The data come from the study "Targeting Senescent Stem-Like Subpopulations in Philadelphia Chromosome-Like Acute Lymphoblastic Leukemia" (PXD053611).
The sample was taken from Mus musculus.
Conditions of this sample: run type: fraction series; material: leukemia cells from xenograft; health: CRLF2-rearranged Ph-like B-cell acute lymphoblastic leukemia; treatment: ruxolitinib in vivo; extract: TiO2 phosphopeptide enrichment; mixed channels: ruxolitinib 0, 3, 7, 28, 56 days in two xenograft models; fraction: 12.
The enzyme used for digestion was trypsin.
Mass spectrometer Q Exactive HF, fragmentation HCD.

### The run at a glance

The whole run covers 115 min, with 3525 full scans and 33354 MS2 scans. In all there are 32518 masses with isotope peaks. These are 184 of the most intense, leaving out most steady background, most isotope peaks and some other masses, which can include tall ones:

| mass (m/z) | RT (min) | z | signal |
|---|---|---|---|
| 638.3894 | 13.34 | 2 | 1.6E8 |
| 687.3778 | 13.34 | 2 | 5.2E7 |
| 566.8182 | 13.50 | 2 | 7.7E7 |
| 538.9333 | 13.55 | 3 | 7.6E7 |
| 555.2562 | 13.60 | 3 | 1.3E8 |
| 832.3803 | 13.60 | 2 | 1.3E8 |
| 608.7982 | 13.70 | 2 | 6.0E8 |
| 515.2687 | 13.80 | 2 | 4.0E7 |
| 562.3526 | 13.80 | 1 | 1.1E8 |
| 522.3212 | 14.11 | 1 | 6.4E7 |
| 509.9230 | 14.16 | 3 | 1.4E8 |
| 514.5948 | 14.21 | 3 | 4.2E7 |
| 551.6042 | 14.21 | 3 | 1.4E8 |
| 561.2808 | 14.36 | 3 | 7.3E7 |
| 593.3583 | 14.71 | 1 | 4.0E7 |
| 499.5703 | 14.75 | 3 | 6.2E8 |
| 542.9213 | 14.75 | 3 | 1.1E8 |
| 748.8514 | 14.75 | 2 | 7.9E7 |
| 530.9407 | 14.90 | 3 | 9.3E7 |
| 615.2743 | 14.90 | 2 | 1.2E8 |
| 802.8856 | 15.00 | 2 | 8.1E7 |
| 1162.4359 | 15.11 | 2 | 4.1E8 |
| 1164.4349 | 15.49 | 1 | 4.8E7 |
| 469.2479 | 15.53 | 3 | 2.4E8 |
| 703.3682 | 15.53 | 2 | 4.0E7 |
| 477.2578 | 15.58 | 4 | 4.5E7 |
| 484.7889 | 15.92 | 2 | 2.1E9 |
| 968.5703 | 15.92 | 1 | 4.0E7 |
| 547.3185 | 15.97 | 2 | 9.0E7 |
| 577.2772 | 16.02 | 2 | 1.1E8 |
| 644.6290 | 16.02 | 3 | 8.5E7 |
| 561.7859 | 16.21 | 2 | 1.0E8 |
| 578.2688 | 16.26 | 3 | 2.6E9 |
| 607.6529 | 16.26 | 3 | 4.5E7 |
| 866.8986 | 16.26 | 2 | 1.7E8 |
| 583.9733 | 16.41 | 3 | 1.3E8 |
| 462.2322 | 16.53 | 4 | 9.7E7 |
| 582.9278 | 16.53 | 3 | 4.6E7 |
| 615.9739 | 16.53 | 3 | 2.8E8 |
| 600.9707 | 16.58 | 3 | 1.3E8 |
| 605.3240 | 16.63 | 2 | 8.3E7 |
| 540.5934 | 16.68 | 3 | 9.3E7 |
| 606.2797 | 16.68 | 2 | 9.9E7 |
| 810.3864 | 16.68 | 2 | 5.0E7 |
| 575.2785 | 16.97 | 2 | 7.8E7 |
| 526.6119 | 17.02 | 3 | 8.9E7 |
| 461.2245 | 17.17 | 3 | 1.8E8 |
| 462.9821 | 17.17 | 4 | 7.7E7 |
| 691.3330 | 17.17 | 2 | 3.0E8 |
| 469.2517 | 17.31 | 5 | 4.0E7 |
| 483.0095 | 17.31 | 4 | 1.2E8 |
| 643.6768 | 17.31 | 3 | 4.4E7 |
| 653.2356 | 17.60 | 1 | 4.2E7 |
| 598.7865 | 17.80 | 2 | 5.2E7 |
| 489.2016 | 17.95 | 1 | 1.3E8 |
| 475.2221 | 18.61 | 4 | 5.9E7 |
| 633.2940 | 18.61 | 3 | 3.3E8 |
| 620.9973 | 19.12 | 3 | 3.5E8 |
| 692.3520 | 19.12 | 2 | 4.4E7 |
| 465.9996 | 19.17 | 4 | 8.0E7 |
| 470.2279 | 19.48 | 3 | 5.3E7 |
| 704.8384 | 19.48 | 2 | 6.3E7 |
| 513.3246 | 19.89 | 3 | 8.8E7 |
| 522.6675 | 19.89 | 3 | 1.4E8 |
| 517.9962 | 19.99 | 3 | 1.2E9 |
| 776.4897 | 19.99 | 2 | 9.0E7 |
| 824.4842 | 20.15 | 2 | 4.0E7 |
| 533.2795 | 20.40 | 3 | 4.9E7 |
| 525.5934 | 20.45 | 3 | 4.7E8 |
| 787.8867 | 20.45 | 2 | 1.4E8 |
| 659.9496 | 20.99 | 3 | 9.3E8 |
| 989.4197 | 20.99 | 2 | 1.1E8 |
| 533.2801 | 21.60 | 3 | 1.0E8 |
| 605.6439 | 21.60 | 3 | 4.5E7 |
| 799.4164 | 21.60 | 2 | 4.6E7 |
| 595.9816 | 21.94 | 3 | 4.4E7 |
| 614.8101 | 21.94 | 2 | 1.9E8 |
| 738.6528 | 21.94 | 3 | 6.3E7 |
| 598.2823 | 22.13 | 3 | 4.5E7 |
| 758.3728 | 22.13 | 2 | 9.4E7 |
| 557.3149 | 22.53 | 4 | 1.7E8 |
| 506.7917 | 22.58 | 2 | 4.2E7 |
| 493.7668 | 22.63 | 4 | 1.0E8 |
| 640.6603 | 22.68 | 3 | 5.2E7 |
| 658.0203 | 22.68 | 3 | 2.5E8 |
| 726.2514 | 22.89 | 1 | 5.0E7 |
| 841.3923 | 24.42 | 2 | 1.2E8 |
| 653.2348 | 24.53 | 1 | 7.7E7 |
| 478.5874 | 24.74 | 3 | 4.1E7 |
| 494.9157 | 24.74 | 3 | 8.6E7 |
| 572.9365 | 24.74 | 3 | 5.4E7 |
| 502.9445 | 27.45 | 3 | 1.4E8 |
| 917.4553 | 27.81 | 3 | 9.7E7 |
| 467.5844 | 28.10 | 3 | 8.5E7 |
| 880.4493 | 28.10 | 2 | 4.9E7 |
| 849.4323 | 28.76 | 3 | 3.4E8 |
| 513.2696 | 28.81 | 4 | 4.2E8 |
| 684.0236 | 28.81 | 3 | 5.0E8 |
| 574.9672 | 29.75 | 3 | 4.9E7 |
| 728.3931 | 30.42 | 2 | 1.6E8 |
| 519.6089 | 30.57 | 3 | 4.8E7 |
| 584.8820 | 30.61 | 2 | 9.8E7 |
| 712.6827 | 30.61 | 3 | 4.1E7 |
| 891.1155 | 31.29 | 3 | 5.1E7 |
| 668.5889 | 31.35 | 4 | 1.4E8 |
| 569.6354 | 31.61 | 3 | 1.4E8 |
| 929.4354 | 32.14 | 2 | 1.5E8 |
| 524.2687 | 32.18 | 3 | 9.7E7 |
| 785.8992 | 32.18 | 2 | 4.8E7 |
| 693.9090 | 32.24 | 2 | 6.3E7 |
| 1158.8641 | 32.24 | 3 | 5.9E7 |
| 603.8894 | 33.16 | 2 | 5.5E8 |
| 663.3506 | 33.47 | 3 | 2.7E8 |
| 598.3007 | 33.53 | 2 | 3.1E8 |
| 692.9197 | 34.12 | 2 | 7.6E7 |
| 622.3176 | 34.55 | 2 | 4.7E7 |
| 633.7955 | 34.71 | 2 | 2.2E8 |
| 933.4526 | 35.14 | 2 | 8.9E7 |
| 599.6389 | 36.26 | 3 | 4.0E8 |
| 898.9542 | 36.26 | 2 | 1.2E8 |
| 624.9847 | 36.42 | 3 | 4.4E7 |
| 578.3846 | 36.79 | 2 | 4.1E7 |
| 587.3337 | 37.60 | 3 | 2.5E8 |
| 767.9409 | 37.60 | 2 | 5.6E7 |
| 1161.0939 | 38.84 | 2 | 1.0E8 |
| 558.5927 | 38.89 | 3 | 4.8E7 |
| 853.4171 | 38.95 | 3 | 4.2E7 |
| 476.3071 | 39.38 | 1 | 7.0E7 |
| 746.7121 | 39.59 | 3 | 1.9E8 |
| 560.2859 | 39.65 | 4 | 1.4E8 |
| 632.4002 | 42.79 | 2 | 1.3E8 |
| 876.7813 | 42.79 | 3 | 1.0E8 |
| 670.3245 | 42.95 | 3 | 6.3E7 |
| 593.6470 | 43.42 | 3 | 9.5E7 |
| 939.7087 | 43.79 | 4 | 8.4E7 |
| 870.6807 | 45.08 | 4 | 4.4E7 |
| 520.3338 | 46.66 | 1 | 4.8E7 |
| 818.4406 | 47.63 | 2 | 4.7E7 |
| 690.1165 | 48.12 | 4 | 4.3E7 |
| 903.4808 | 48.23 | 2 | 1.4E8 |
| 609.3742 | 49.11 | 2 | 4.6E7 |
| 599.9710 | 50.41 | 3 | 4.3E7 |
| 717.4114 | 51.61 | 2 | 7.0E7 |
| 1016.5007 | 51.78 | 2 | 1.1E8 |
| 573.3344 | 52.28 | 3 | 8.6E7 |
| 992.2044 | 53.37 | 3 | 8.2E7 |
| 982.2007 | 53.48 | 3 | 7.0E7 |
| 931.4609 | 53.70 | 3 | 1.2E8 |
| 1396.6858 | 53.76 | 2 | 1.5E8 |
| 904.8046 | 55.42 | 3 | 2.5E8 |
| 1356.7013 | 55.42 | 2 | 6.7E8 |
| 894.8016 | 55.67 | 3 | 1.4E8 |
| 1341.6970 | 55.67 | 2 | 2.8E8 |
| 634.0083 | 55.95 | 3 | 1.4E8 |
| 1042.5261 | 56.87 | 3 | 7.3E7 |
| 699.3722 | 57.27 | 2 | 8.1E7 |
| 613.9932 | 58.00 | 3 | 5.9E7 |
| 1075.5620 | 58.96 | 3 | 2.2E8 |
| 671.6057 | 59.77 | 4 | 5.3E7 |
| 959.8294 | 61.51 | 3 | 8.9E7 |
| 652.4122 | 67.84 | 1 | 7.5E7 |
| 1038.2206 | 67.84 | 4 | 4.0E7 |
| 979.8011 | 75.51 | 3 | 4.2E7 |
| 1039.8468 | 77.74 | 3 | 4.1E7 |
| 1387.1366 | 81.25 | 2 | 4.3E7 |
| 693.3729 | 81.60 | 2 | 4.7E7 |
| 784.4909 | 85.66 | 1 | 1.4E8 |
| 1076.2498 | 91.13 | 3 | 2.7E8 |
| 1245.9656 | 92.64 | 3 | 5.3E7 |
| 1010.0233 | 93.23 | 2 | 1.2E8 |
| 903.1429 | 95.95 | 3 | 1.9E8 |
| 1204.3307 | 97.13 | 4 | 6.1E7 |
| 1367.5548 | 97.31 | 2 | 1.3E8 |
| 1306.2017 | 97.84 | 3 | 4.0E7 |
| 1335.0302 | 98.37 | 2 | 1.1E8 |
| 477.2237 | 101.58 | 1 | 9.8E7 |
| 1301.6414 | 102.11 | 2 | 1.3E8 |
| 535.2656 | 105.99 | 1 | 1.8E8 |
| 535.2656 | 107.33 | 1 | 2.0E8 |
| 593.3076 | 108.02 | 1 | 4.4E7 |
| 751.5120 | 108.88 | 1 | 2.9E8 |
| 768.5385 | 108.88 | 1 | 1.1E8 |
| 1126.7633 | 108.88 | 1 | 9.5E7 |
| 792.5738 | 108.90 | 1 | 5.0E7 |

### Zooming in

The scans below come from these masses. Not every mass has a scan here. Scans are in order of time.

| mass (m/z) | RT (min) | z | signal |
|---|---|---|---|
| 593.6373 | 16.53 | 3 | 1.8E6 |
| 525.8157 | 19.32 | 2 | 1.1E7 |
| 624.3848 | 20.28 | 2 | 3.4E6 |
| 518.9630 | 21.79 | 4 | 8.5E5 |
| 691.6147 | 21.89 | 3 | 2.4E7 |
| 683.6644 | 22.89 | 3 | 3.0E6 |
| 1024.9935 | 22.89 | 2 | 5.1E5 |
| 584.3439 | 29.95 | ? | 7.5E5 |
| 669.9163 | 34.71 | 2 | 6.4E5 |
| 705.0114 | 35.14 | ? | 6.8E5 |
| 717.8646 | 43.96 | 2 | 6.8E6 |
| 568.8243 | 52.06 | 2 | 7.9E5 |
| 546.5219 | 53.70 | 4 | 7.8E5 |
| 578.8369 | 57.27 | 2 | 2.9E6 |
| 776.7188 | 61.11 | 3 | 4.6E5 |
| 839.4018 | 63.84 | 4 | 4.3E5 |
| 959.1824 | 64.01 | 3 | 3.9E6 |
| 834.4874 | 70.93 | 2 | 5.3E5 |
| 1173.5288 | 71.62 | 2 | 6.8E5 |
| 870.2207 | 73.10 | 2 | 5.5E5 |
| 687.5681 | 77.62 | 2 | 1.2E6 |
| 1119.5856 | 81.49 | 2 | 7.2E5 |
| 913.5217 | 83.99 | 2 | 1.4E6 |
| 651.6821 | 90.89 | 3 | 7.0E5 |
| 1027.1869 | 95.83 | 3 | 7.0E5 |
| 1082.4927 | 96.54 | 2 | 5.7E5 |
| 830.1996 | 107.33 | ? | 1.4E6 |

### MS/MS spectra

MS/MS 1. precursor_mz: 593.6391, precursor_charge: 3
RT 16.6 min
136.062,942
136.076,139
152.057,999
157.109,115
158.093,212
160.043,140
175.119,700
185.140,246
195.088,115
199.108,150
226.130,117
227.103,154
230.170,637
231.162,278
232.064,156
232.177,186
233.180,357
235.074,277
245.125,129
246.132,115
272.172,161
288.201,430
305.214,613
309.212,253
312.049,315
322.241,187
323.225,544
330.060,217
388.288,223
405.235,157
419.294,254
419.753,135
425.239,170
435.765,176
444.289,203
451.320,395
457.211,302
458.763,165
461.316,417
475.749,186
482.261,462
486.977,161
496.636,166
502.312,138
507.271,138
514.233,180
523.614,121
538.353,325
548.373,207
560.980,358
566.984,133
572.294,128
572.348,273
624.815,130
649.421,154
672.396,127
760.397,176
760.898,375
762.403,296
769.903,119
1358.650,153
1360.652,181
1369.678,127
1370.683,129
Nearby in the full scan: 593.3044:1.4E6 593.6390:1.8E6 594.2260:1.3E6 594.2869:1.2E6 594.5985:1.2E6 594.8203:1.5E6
Match: [TMTpro]-RQPEES[Phospho]ESK[TMTpro] selected as M+1
Certainty: weak
Fragment ions: whole tag = 305.214, b1 = 461.316, y1 = 451.320, y2 = 538.353, b1++ = 231.162, b2-NH3 = 572.348, b6-H3PO4++ = 507.271

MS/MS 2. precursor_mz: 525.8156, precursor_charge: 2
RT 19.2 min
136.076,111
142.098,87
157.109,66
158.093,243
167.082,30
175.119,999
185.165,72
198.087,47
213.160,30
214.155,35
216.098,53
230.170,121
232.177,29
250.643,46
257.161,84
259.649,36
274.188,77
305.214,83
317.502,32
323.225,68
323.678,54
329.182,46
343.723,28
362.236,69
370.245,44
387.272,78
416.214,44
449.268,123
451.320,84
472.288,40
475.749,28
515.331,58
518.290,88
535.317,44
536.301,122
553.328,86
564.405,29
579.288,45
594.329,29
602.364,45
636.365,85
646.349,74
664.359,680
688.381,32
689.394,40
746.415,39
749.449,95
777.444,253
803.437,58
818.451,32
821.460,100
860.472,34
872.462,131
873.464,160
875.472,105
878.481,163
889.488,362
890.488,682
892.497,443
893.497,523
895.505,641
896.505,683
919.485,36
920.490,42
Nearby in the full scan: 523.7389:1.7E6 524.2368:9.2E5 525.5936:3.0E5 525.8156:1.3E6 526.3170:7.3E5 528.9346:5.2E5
Match: [TMTpro]-GSSQLVR
Certainty: very strong
Fragment ions: y1 = 175.119, b4 = 664.359, b5 = 777.444, y1-NH3 = 158.093, b2 = 449.268, b3 = 536.301, a5 = 749.449, b3-H2O = 518.290, a4 = 636.365, y2-NH3 = 257.161, whole tag = 305.214, y3 = 387.272, y2 = 274.188, b4-H2O = 646.349, b1 = 362.236, y1-H2O = 157.109, y4 = 515.331, internal-SQL = 329.182, y5 = 602.364, y3-NH3 = 370.245, internal-SSQL = 416.214, y6 = 689.394

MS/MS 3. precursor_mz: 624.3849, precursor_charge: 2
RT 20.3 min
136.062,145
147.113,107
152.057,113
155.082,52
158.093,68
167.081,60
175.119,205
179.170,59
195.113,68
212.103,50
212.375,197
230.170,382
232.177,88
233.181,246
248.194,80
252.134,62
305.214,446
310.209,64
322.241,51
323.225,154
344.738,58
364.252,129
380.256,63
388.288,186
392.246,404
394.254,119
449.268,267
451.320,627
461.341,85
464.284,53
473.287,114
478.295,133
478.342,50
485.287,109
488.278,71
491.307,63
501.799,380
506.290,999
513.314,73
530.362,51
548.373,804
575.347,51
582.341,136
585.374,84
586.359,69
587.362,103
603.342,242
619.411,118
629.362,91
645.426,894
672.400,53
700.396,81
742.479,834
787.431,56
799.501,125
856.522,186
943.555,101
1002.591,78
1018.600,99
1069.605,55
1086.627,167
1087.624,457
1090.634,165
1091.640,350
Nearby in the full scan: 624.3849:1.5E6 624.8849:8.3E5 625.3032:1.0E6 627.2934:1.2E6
Match: [TMTpro]-SGGPPPK[TMTpro]
Certainty: very strong
Fragment ions: b3 = 506.290, y3 = 645.426, y4 = 742.479, y2 = 548.373, y1 = 451.320, whole tag = 305.214, b1 = 392.246, b2 = 449.268, b4 = 603.342, y6 = 856.522, a3 = 478.295, a1 = 364.252, y5 = 799.501, b5 = 700.396, b3-H2O = 488.278, internal-PP = 195.113, internal-GPP = 252.134, a5 = 672.400, internal-GP = 155.082, a4 = 575.347, y2-H2O = 530.362, internal-GGP = 212.103

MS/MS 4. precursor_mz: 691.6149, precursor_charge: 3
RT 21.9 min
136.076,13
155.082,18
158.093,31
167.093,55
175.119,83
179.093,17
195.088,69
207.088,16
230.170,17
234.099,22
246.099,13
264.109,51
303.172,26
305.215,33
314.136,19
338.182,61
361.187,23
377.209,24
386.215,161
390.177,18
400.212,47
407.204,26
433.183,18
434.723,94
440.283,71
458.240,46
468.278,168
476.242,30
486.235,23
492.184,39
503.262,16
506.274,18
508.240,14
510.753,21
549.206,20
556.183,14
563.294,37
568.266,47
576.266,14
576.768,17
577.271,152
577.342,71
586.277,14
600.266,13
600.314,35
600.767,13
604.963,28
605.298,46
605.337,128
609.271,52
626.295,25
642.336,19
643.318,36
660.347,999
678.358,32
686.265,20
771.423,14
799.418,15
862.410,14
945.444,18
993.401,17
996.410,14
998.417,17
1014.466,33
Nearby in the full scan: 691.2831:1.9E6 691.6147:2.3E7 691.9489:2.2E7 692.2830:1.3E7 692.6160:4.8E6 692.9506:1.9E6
Match: [TMTpro]-YHGHS[Phospho]M[Oxidation]SDPGVS[Phospho]YR
Certainty: very strong
Fragment ions: y6-H3PO4 = 660.347, b1 = 468.278, b2 = 605.337, b5-H3PO4++ = 434.723, y1 = 175.119, a1 = 440.283, a2 = 577.342, internal-HG = 195.088, y2 = 338.182, internal-HG-CO = 167.093, b8-H3PO4++ = 609.271, b4++ = 400.212, y5-H3PO4 = 563.294, whole tag = 305.215, y1-NH3 = 158.093, y3-H3PO4 = 407.204, b2++ = 303.172, internal-PG = 155.082, y4-H3PO4 = 506.274, b4 = 799.418, a4 = 771.423, y8-H3PO4 = 862.410, b6-H3PO4++ = 508.240, Y immonium = 136.076

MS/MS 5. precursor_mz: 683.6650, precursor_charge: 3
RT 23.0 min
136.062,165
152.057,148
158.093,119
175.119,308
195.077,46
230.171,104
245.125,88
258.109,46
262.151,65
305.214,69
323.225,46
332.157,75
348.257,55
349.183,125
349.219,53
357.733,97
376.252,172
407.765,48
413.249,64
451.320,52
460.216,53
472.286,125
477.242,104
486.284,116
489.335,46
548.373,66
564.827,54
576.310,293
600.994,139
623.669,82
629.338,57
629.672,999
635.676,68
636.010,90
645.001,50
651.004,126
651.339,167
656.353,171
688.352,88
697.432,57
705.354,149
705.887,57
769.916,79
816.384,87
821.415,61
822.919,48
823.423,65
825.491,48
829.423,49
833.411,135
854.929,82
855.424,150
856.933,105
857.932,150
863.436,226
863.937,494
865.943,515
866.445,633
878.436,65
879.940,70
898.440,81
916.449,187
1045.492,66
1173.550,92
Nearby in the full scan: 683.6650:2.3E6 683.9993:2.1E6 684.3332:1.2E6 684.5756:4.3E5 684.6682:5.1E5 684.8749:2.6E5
Match: [TMTpro]-ALS[Phospho]RQEM[Oxidation]QEVQSSR
Certainty: very strong
Fragment ions: y1 = 175.119, y5 = 576.310, y8-CH4SO = 916.449, b1 = 376.252, parent-H3PO4+++ isotope = 651.339, y6 = 705.354, y7 = 833.411, parent-H3PO4+++ = 651.004, y3 = 349.183, y1-NH3 = 158.093, b6-H3PO4++ = 486.284, y4 = 477.242, b4-H3PO4++ = 357.733, y10-CH4SO = 1173.550, b9-H3PO4++ = 688.352, y2-NH3 = 245.125, y7-NH3 = 816.384, y3-NH3 = 332.157, whole tag = 305.214, y9-CH4SO = 1045.492, y2 = 262.151, a1 = 348.257, y4-NH3 = 460.216, b2 = 489.335

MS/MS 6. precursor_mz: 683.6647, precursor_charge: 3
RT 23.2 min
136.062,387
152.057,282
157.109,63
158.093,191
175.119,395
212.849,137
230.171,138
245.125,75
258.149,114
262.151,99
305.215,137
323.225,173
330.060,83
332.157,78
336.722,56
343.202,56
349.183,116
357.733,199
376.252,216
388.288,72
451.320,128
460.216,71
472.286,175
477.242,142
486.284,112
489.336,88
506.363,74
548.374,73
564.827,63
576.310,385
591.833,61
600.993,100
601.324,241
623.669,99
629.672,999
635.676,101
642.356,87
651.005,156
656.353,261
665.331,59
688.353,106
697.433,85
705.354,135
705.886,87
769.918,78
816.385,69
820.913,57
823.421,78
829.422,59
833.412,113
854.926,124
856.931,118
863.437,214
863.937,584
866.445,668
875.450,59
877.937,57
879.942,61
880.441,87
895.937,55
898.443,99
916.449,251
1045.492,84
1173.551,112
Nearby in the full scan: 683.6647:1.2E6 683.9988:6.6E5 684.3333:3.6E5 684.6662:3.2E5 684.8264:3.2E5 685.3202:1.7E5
The same precursor as scan 5 and at about the same time. Shared peaks include that scan's b2, y1, y2, y3, y4, y5, y6 and y7.
Match: [TMTpro]-ALS[Phospho]RQEM[Oxidation]QEVQSSR
Certainty: very strong
Fragment ions: y1 = 175.119, y5 = 576.310, y8-CH4SO = 916.449, b1 = 376.252, b4-H3PO4++ = 357.733, y1-NH3 = 158.093, parent-H3PO4+++ = 651.005, y4 = 477.242, whole tag = 305.215, y6 = 705.354, y3 = 349.183, y7 = 833.412, y10-CH4SO = 1173.551, b6-H3PO4++ = 486.284, b9-H3PO4++ = 688.353, y2 = 262.151, b2 = 489.336, y9-CH4SO = 1045.492, y3-NH3 = 332.157, y2-NH3 = 245.125, y4-NH3 = 460.216, y7-NH3 = 816.385, y1-H2O = 157.109

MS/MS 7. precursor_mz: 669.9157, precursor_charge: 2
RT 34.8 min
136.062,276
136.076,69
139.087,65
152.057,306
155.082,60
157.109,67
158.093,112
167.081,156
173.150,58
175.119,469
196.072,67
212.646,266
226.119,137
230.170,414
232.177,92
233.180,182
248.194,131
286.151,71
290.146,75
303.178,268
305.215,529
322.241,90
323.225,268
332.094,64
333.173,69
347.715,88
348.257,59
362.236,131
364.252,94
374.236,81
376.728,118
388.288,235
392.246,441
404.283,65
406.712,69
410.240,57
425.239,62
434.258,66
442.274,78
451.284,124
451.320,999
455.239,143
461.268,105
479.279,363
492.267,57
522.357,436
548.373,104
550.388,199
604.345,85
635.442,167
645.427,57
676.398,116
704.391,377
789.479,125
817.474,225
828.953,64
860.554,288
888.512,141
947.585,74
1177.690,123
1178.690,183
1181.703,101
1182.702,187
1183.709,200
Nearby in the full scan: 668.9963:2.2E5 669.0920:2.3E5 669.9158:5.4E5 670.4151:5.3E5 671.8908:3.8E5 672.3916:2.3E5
Match: [TMTpro]-SSPQLAK[TMTpro]
Certainty: moderate
Fragment ions: y1 = 451.320, whole tag = 305.215, b1 = 392.246, y2 = 522.357, b4 = 704.391, b2 = 479.279, y5 = 860.554, b5 = 817.474, y3 = 635.442, b6 = 888.512, a5 = 789.479, a2 = 451.284, a4 = 676.398, b2-H2O = 461.268, a1 = 364.252, y6 = 947.585, internal-PQLA = 410.240

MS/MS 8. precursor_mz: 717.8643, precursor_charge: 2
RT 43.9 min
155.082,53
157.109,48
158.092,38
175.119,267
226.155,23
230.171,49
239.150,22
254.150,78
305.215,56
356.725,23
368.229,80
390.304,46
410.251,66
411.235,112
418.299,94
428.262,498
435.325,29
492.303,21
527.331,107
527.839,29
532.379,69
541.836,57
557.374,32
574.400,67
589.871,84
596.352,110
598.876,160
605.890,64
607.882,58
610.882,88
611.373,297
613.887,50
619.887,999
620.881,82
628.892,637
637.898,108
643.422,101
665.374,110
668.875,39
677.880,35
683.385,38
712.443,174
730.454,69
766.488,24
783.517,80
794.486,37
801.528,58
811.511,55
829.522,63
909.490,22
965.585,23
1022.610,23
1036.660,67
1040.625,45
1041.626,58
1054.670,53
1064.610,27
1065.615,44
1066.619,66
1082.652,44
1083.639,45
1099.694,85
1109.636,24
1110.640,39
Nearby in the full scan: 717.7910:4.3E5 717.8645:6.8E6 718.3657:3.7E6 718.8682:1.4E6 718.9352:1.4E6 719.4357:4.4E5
Match: [TMTpro]-LRS[Phospho]S[Phospho]VPGVR
Certainty: very strong
Fragment ions: y4 = 428.262, y1 = 175.119, y4-NH3 = 411.235, y6-H3PO4 = 596.352, y5 = 527.331, b3-H3PO4 = 643.422, b1 = 418.299, internal-VPG = 254.150, b2 = 574.400, y4-H2O = 410.251, whole tag = 305.215, y1-H2O = 157.109, a1 = 390.304, parent-H3PO4++ = 668.875, y1-NH3 = 158.092, b2-NH3 = 557.374, b5-H3PO4 = 909.490

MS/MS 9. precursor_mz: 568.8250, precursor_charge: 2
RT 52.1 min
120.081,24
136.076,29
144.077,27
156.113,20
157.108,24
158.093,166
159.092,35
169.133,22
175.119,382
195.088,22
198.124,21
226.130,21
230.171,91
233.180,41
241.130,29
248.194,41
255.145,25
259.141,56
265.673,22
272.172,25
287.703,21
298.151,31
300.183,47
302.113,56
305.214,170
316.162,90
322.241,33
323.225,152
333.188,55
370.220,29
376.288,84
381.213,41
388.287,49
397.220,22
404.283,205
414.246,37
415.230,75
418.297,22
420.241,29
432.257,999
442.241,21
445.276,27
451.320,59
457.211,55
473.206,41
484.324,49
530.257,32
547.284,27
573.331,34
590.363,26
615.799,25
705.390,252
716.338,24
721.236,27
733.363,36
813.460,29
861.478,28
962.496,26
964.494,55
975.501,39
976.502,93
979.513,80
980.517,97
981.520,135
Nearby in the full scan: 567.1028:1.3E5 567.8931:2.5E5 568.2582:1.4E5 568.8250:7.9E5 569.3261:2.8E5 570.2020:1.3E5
Match: [TMTpro]-VWDVGTR
Certainty: very strong
Fragment ions: y4 = 432.257, y1 = 175.119, b3 = 705.390, b1 = 404.283, whole tag = 305.214, y1-NH3 = 158.093, y3-NH3 = 316.162, a1 = 376.288, y4-NH3 = 415.230, y2-NH3 = 259.141, internal-WD = 302.113, y3 = 333.188, y4-H2O = 414.246, y6 = 733.363, W immonium = 159.092, y5-NH3 = 530.257, b5 = 861.478, y5 = 547.284, b2 = 590.363, y1-H2O = 157.108, y6-NH3 = 716.338

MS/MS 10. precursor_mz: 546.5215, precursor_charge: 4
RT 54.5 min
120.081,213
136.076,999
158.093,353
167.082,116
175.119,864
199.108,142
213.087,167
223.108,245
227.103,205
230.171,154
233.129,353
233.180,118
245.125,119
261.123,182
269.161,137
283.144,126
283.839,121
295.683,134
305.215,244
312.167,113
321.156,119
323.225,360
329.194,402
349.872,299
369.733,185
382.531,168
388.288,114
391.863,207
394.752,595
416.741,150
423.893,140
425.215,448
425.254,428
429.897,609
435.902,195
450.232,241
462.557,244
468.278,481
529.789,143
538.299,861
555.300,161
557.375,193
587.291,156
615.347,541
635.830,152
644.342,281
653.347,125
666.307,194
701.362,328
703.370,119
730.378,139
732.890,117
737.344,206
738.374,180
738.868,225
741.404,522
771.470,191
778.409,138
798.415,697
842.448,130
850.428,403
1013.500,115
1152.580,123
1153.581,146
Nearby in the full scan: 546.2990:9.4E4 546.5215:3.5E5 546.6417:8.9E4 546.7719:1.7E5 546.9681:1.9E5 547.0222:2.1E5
Match: [TMTpro]-RYRS[Phospho]PEPDPYLSYR
Certainty: very strong
Fragment ions: Y immonium = 136.076, y1 = 175.119, y4 = 538.299, y6 = 798.415, y3 = 425.215, b4-H3PO4++ = 425.254, y1-NH3 = 158.093, y5 = 701.362, b8-H3PO4++ = 644.342, b8+++ = 462.557, whole tag = 305.215, b6+++ = 391.863, b6++ = 587.291, y2-NH3 = 321.156

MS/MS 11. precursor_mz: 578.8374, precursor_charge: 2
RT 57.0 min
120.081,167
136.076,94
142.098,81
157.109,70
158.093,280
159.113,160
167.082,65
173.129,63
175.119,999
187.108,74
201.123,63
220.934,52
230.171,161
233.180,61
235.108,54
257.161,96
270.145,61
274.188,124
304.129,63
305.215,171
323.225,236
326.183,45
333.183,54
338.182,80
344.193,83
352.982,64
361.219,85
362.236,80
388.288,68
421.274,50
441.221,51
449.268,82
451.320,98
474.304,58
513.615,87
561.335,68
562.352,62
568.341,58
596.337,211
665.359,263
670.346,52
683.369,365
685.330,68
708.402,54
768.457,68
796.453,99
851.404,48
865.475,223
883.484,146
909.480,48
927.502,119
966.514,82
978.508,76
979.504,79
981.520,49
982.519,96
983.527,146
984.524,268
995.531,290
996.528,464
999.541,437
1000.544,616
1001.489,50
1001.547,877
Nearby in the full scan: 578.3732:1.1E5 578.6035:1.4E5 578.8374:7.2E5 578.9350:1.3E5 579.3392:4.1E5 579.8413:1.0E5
Match: [TMTpro]-GSFSLSVR
Certainty: very strong
Fragment ions: y1 = 175.119, b4 = 683.369, y1-NH3 = 158.093, b4-H2O = 665.359, b6-H2O = 865.475, b3 = 596.337, whole tag = 305.215, F immonium = 120.081, b6 = 883.484, y2 = 274.188, b5 = 796.453, y2-NH3 = 257.161, y3 = 361.219, y3-NH3 = 344.193, b2 = 449.268, b1 = 362.236, y1-H2O = 157.109, a5 = 768.457, y5 = 561.335, a3 = 568.341, y4 = 474.304, y6 = 708.402, a2 = 421.274

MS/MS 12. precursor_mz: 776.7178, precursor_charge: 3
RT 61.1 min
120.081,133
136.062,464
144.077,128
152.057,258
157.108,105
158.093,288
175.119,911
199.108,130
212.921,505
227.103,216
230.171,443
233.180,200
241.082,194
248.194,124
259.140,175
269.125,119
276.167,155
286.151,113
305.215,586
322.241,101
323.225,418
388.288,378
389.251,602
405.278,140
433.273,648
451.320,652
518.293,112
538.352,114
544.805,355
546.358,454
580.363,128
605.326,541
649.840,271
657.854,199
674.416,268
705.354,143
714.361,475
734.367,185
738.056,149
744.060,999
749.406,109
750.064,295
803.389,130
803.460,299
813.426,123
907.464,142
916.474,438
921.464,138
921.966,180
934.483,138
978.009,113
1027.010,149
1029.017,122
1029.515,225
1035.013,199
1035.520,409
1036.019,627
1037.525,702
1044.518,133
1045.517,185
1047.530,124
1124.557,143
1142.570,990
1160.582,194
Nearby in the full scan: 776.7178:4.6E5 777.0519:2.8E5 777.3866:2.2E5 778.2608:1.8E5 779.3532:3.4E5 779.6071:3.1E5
Match: [TMTpro]-QLQEERPELS[Phospho]ESELTR
Certainty: very strong
Fragment ions: parent-H3PO4+++ = 744.060, y10-H3PO4 = 1142.570, y1 = 175.119, b1 = 433.273, y3 = 389.251, whole tag = 305.215, y5 = 605.326, y12-H3PO4++ = 714.361, b2 = 546.358, y8-H3PO4 = 916.474, b6++ = 544.805, b4 = 803.460, y1-NH3 = 158.093, y11-H3PO4++ = 649.840, b3 = 674.416, internal-PE = 227.103, b8++ = 657.854, y9-H3PO4 = 1045.517, y6 = 734.367, b13-H3PO4++ isotope = 921.966, y2-NH3 = 259.140, y2 = 276.167, a1 = 405.278, b13-H3PO4++ = 921.464, y7-H3PO4 = 803.389, internal-PE-CO = 199.108, b11-H3PO4++ = 813.426, b14-H3PO4++ = 978.009, internal-ER = 286.151, y4 = 518.293, y1-H2O = 157.108

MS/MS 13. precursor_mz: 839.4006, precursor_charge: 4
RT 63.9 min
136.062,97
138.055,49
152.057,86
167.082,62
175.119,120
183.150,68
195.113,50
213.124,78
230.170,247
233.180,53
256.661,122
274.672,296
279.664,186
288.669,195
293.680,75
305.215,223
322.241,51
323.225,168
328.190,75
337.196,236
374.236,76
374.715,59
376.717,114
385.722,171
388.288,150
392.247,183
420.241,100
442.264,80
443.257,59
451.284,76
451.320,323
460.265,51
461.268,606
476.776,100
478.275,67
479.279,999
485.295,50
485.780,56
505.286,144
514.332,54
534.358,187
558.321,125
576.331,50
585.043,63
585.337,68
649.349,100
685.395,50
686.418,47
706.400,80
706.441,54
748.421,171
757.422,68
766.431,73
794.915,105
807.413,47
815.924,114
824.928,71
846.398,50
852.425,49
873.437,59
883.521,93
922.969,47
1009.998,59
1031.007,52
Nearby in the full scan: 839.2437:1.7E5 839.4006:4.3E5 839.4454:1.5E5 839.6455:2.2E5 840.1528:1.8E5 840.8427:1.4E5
Match: [TMTpro]-SSPPPLS[Phospho]GASEVDAGELGSERTPPS[Phospho]PGRR
Certainty: weak
Alternative assignments: [TMTpro]-SSPPPLSGAS[Phospho]EVDAGELGSERTPPS[Phospho]PGRR, very weak; [TMTpro]-SSPPPLSGASEVDAGELGSERT[Phospho]PPS[Phospho]PGRR, very weak
Too few site-determining ions to place the modification firmly.
Fragment ions, taking the likeliest candidate: b2 = 479.279, b2-H2O = 461.268, whole tag = 305.215, b1 = 392.247, y7-H3PO4 = 748.421, b3-H2O = 558.321, y1 = 175.119, b6 = 883.521, a2 = 451.284, y16-H3PO4++ = 824.928, y7-H3PO4++ = 374.715, y4 = 485.295, b3 = 576.331, y7 = 846.398

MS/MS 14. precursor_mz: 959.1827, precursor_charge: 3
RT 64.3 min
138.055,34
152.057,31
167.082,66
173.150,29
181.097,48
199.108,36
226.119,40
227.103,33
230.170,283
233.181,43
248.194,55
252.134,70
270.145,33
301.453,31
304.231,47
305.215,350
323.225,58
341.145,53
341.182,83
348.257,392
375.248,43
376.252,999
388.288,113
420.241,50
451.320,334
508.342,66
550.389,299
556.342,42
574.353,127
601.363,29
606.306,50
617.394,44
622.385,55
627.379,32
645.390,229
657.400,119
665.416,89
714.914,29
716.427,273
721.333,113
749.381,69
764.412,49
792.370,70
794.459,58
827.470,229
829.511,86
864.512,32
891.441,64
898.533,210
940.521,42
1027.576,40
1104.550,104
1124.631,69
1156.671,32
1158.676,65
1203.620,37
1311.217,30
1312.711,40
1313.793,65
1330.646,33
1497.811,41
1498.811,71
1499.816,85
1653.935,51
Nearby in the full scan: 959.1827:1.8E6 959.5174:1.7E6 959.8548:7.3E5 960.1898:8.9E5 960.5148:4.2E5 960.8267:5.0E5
Match: [TMTpro]-APTAALS[Phospho]PEPQDSK[TMTpro]EDVK[TMTpro]
Certainty: very strong
Fragment ions: b1 = 376.252, a1 = 348.257, whole tag = 305.215, y1 = 451.320, y2 = 550.389, b5 = 716.427, b4 = 645.390, y9++ = 827.470, b7-H3PO4 = 898.533, b3 = 574.353, y6++ = 657.400, y3 = 665.416, b6 = 829.511, internal-PTAA = 341.182, internal-PTA-H2O = 252.134, b9-H3PO4 = 1124.631, y6 = 1313.793, y4 = 794.459, internal-PQD = 341.145, y9 = 1653.935, internal-DSK[TMTpro]E = 764.412, internal-PT-H2O = 181.097, a4 = 617.394, b3-H2O = 556.342, y11++ = 940.521, internal-PQ = 226.119, internal-PT = 199.108, internal-PTA = 270.145, internal-PE = 227.103, b4-H2O = 627.379, y7++ = 714.914

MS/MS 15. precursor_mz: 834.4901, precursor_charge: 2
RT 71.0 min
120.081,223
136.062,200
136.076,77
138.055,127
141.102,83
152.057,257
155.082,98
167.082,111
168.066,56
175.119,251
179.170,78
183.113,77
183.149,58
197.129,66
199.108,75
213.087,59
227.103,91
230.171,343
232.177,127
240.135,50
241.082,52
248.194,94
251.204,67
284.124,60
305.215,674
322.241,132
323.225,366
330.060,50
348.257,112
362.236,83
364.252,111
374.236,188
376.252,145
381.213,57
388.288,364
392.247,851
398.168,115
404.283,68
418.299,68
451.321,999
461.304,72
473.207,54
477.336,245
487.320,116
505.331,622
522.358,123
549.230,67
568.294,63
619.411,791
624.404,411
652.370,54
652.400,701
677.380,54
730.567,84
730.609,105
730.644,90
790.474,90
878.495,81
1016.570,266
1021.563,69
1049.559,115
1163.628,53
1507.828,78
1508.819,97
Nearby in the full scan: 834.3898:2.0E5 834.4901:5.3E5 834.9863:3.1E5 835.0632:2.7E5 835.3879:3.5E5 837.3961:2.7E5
Match: [TMTpro]-SLFPEGNPAK[TMTpro]
Certainty: moderate
Fragment ions: y1 = 451.321, b1 = 392.247, y3 = 619.411, b3 = 652.400, whole tag = 305.215, b2 = 505.331, a3 = 624.404, y7 = 1016.570, a2 = 477.336, F immonium = 120.081, y2 = 522.358, b2-H2O = 487.320, b7 = 1049.559, internal-PEGN = 398.168, a1 = 364.252, internal-PE = 227.103, y5 = 790.474, b5 = 878.495, internal-PE-CO = 199.108, a7 = 1021.563, internal-PEG = 284.124, y8 = 1163.628

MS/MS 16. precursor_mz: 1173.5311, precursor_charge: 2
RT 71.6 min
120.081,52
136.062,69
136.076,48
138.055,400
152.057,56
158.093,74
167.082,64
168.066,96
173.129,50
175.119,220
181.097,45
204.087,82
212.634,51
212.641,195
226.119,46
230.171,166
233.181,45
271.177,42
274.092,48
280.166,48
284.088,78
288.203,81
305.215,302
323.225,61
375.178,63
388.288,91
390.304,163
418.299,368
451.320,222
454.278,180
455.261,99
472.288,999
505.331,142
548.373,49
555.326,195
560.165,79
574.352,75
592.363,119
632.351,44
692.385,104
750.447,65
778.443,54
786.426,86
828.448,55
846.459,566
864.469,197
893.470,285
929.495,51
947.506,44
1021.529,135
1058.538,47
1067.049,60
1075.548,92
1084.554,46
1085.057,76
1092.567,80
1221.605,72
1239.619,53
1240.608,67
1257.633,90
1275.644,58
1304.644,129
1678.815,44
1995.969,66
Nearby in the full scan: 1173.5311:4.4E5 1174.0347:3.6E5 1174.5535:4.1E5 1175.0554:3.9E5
Match: [TMTpro]-LSSWDQAET[Phospho]PGHT[Phospho]PSLR
Certainty: very strong
Fragment ions: y4 = 472.288, y8-H3PO4 = 846.459, b1 = 418.299, whole tag = 305.215, b5 = 893.470, y1 = 175.119, y5-H3PO4 = 555.326, y4-H2O = 454.278, a1 = 390.304, b2 = 505.331, b6 = 1021.529, b9-H3PO4 = 1304.644, b3 = 592.363, y6-H3PO4 = 692.385, y4-NH3 = 455.261, b7-NH3 = 1075.548, y2 = 288.203, b7 = 1092.567, b3-H2O = 574.352, y1-NH3 = 158.093, b8 = 1221.605, a4 = 750.447, b4 = 778.443, y2-NH3 = 271.177

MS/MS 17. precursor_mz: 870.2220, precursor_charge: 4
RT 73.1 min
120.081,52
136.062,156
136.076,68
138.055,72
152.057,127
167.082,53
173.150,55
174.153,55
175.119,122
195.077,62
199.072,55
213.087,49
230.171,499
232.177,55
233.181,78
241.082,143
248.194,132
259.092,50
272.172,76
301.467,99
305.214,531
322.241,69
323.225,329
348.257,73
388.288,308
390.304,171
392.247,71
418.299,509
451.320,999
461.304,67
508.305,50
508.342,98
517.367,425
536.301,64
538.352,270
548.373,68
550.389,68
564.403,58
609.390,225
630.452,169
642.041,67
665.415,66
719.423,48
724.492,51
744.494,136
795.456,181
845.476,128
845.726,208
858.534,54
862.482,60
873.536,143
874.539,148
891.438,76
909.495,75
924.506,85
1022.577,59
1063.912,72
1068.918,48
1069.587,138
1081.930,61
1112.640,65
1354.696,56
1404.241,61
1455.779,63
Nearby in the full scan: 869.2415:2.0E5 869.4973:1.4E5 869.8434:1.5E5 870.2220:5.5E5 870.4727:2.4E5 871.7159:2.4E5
Match: [TMTpro]-LVINGGNGT[Phospho]VEDRK[TMTpro]PSELNGEASK[TMTpro] selected as M+1
Certainty: moderate
Alternative assignments: [TMTpro]-LVINGGNGTVEDRK[TMTpro]PS[Phospho]ELNGEASK[TMTpro] selected as M+1, very weak
Too few site-determining ions to place the modification firmly.
Fragment ions, taking the likeliest candidate: y1 = 451.320, whole tag = 305.214, b1 = 418.299, b2 = 517.367, y2 = 538.352, y3 = 609.390, parent-H3PO4++++ isotope = 845.726, y5 = 795.456, a1 = 390.304, b3 = 630.452, b4 = 744.494, parent-H3PO4++++ = 845.476, y6 = 909.495, y12+++ = 642.041, b9-H3PO4 = 1112.640, b12-H3PO4 = 1455.779, y7 = 1022.577, b6 = 858.534

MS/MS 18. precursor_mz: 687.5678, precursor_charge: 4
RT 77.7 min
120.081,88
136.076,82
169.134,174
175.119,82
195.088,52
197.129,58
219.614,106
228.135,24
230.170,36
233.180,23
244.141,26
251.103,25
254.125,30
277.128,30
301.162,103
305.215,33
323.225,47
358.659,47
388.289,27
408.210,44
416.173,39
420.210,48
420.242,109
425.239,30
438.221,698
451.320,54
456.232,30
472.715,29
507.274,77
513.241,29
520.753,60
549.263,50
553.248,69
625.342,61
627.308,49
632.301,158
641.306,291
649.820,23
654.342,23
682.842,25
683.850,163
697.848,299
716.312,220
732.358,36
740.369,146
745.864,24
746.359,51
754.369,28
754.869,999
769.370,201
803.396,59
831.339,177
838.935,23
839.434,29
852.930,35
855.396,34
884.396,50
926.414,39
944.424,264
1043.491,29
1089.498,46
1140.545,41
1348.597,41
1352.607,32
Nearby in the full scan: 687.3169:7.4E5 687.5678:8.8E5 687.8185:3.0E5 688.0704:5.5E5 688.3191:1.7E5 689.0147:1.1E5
Match: [TMTpro]-DSFDDRGPSLNPVLDY[Phospho]DHGSR selected as M+1
Certainty: strong
Fragment ions: b11++ = 754.869, y4-H2O = 438.221, b10++ = 697.848, b9++ = 641.306, b4 = 769.370, internal-PV-CO = 169.134, b9-H2O++ = 632.301, b1 = 420.242, y4-H2O++ = 219.614, y3-H2O = 301.162, F immonium = 120.081, y1 = 175.119, Y immonium = 136.076, b2 = 507.274, y5-H2O = 553.248, b6++ = 520.753, b12++ = 803.396, internal-PV = 197.129, internal-HG = 195.088, b11-NH3++ = 746.359, b5 = 884.396, b7++ = 549.263, b13++ = 852.930, whole tag = 305.215, internal-PVLD = 425.239, y4 = 456.232, y5-H2O++ = 277.128, y2-H2O = 244.141, b11-H2O++ = 745.864, internal-LN = 228.135, b3 = 654.342

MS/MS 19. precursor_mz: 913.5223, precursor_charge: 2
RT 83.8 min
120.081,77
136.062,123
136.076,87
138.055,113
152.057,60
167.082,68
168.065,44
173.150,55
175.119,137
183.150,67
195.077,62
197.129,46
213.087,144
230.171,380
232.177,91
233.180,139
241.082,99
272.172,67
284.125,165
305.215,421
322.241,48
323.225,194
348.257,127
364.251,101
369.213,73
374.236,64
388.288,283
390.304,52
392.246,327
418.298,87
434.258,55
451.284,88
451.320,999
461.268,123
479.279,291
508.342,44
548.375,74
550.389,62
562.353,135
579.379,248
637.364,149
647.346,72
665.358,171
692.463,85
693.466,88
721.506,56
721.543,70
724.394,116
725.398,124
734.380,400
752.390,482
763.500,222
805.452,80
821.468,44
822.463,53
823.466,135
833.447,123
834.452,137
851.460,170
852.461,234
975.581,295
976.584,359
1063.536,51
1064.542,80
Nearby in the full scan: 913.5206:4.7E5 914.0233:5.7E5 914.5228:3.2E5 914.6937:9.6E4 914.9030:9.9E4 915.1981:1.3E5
Match: [TMTpro]-SSWSVPDALQK[TMTpro]
Certainty: very strong
Fragment ions: y1 = 451.320, b4 = 752.390, whole tag = 305.215, b4-H2O = 734.380, y6 isotope = 976.584, b1 = 392.246, y6 = 975.581, b2 = 479.279, y2 = 579.379, y4 = 763.500, b3 = 665.358, b5 = 851.460, internal-PDA = 284.125, a3 = 637.364, internal-PD = 213.087, a5 = 823.466, y2-NH3 = 562.353, b5-H2O = 833.447, b2-H2O = 461.268, a4 = 724.394, a1 = 364.251, a2 = 451.284, y3 = 692.463, b3-H2O = 647.346, b7 = 1063.536, internal-VP = 197.129

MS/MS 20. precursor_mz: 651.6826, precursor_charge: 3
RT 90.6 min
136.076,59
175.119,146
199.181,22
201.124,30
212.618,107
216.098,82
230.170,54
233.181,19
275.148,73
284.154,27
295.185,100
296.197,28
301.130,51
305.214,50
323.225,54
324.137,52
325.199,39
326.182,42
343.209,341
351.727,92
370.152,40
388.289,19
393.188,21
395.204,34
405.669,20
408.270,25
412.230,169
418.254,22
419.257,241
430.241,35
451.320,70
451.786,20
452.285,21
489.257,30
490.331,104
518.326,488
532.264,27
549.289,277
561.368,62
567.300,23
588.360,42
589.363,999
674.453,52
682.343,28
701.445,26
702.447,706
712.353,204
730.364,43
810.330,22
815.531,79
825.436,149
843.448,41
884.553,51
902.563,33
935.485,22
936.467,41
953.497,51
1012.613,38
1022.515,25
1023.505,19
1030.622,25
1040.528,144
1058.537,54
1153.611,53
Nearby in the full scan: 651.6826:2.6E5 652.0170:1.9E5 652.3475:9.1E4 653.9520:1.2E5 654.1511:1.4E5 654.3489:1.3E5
Match: no reliable match

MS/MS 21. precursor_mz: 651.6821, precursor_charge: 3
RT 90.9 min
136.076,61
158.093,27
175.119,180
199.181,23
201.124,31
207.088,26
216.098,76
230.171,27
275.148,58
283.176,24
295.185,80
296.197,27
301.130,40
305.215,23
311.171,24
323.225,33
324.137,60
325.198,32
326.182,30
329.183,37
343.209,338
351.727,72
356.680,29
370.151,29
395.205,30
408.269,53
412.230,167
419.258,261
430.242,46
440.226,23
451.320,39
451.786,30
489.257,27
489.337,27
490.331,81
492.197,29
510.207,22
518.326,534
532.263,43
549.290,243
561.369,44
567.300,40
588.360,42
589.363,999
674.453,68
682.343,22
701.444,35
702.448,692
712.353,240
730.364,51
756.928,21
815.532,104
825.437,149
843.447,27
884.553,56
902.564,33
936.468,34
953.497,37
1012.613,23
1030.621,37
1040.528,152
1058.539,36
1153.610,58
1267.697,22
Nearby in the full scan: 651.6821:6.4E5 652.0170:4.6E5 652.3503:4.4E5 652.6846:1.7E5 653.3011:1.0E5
Match: no confident match

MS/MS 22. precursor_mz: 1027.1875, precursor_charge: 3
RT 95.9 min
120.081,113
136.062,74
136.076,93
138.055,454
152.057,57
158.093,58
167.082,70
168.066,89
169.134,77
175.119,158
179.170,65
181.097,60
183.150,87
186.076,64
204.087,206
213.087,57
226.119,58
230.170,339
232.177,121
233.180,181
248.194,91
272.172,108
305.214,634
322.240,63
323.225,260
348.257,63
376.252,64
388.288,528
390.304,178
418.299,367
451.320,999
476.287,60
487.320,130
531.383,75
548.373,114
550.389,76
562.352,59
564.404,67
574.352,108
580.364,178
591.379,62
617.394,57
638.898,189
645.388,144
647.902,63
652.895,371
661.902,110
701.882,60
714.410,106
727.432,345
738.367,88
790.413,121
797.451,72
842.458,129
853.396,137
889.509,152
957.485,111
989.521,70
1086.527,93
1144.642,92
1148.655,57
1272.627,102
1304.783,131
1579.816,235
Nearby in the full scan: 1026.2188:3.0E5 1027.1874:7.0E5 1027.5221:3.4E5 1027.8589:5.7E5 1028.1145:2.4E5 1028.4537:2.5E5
Match: [TMTpro]-LS[Phospho]SAS[Phospho]TGK[TMTpro]PPLSVEDDFEK[TMTpro]
Certainty: very weak
Alternative assignments: [TMTpro]-LS[Phospho]SAST[Phospho]GK[TMTpro]PPLSVEDDFEK[TMTpro], very weak; [TMTpro]-LSS[Phospho]AS[Phospho]TGK[TMTpro]PPLSVEDDFEK[TMTpro], very weak; [TMTpro]-LSS[Phospho]AST[Phospho]GK[TMTpro]PPLSVEDDFEK[TMTpro], very weak
Too few site-determining ions to place the modification firmly.
Fragment ions, taking the likeliest candidate: y1 = 451.320, whole tag = 305.214, b1 = 418.299, y3 = 727.432, y11 = 1579.816, a1 = 390.304, y2 = 580.364, b4-H3PO4 = 645.388, b2-H3PO4 = 487.320, y4 = 842.458, y11++ = 790.413, F immonium = 120.081, y5 = 957.485, b3-H3PO4 = 574.352, y8 = 1272.627, y6 = 1086.527, internal-TGK[TMTpro] = 591.379, b8-H3PO4++ = 701.882, y2-H2O = 562.352

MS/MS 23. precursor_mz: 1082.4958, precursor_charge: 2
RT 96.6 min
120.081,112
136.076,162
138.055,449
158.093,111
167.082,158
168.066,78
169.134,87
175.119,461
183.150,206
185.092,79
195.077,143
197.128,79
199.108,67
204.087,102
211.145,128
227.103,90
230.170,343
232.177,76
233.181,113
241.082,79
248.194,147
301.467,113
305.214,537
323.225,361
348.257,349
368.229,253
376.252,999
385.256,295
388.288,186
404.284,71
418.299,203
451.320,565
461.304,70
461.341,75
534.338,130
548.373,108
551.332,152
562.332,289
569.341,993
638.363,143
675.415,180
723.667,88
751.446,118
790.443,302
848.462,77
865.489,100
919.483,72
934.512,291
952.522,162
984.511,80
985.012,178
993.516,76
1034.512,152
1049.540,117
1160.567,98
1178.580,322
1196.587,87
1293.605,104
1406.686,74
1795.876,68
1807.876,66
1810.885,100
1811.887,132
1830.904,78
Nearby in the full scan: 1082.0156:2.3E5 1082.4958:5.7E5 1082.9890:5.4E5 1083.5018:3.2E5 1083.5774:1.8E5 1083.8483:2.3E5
Match: [TMTpro]-AWLDEDS[Phospho]NLS[Phospho]PSPLR
Certainty: strong
Fragment ions: b1 = 376.252, y5 = 569.341, whole tag = 305.214, y1 = 175.119, a1 = 348.257, b4 = 790.443, y3 = 385.256, b2 = 562.332, y3-NH3 = 368.229, internal-PL-CO = 183.150, b3 = 675.415, internal-PS-H2O = 167.082, y5-H2O = 551.332, b6 = 1034.512, y6-H3PO4 = 638.363, a2 = 534.338, internal-PL = 211.145, y7-H3PO4 = 751.446, y1-NH3 = 158.093, y8-H3PO4 = 865.489, internal-PS = 185.092, b5 = 919.483

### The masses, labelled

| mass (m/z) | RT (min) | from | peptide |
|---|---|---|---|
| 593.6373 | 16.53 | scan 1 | [TMTpro]-RQPEES[Phospho]ESK[TMTpro] selected as M+1 (uncertain) |
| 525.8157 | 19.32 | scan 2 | [TMTpro]-GSSQLVR |
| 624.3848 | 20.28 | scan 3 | [TMTpro]-SGGPPPK[TMTpro] |
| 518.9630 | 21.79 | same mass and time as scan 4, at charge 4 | [TMTpro]-YHGHS[Phospho]M[Oxidation]SDPGVS[Phospho]YR |
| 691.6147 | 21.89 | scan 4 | [TMTpro]-YHGHS[Phospho]M[Oxidation]SDPGVS[Phospho]YR |
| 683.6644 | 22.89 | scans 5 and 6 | [TMTpro]-ALS[Phospho]RQEM[Oxidation]QEVQSSR |
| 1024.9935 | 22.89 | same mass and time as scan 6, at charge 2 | [TMTpro]-ALS[Phospho]RQEM[Oxidation]QEVQSSR |
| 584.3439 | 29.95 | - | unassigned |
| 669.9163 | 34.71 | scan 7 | [TMTpro]-SSPQLAK[TMTpro] (uncertain) |
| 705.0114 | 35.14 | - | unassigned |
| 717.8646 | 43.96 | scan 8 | [TMTpro]-LRS[Phospho]S[Phospho]VPGVR |
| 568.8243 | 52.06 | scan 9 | [TMTpro]-VWDVGTR |
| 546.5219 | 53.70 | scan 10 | [TMTpro]-RYRS[Phospho]PEPDPYLSYR |
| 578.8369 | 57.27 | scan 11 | [TMTpro]-GSFSLSVR |
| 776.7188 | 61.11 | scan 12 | [TMTpro]-QLQEERPELS[Phospho]ESELTR |
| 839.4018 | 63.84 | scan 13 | [TMTpro]-SSPPPLS[Phospho]GASEVDAGELGSERTPPS[Phospho]PGRR (uncertain) |
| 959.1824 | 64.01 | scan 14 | [TMTpro]-APTAALS[Phospho]PEPQDSK[TMTpro]EDVK[TMTpro] |
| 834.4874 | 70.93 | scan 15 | [TMTpro]-SLFPEGNPAK[TMTpro] (uncertain) |
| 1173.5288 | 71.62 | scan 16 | [TMTpro]-LSSWDQAET[Phospho]PGHT[Phospho]PSLR |
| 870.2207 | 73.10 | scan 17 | [TMTpro]-LVINGGNGT[Phospho]VEDRK[TMTpro]PSELNGEASK[TMTpro] selected as M+1 (site uncertain) |
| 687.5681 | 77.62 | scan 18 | [TMTpro]-DSFDDRGPSLNPVLDY[Phospho]DHGSR selected as M+1 |
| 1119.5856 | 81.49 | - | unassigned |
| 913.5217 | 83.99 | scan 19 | [TMTpro]-SSWSVPDALQK[TMTpro] |
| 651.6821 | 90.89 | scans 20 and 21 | unassigned |
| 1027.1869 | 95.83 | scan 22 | [TMTpro]-LS[Phospho]SAS[Phospho]TGK[TMTpro]PPLSVEDDFEK[TMTpro] (site uncertain) |
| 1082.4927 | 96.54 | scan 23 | [TMTpro]-AWLDEDS[Phospho]NLS[Phospho]PSPLR |
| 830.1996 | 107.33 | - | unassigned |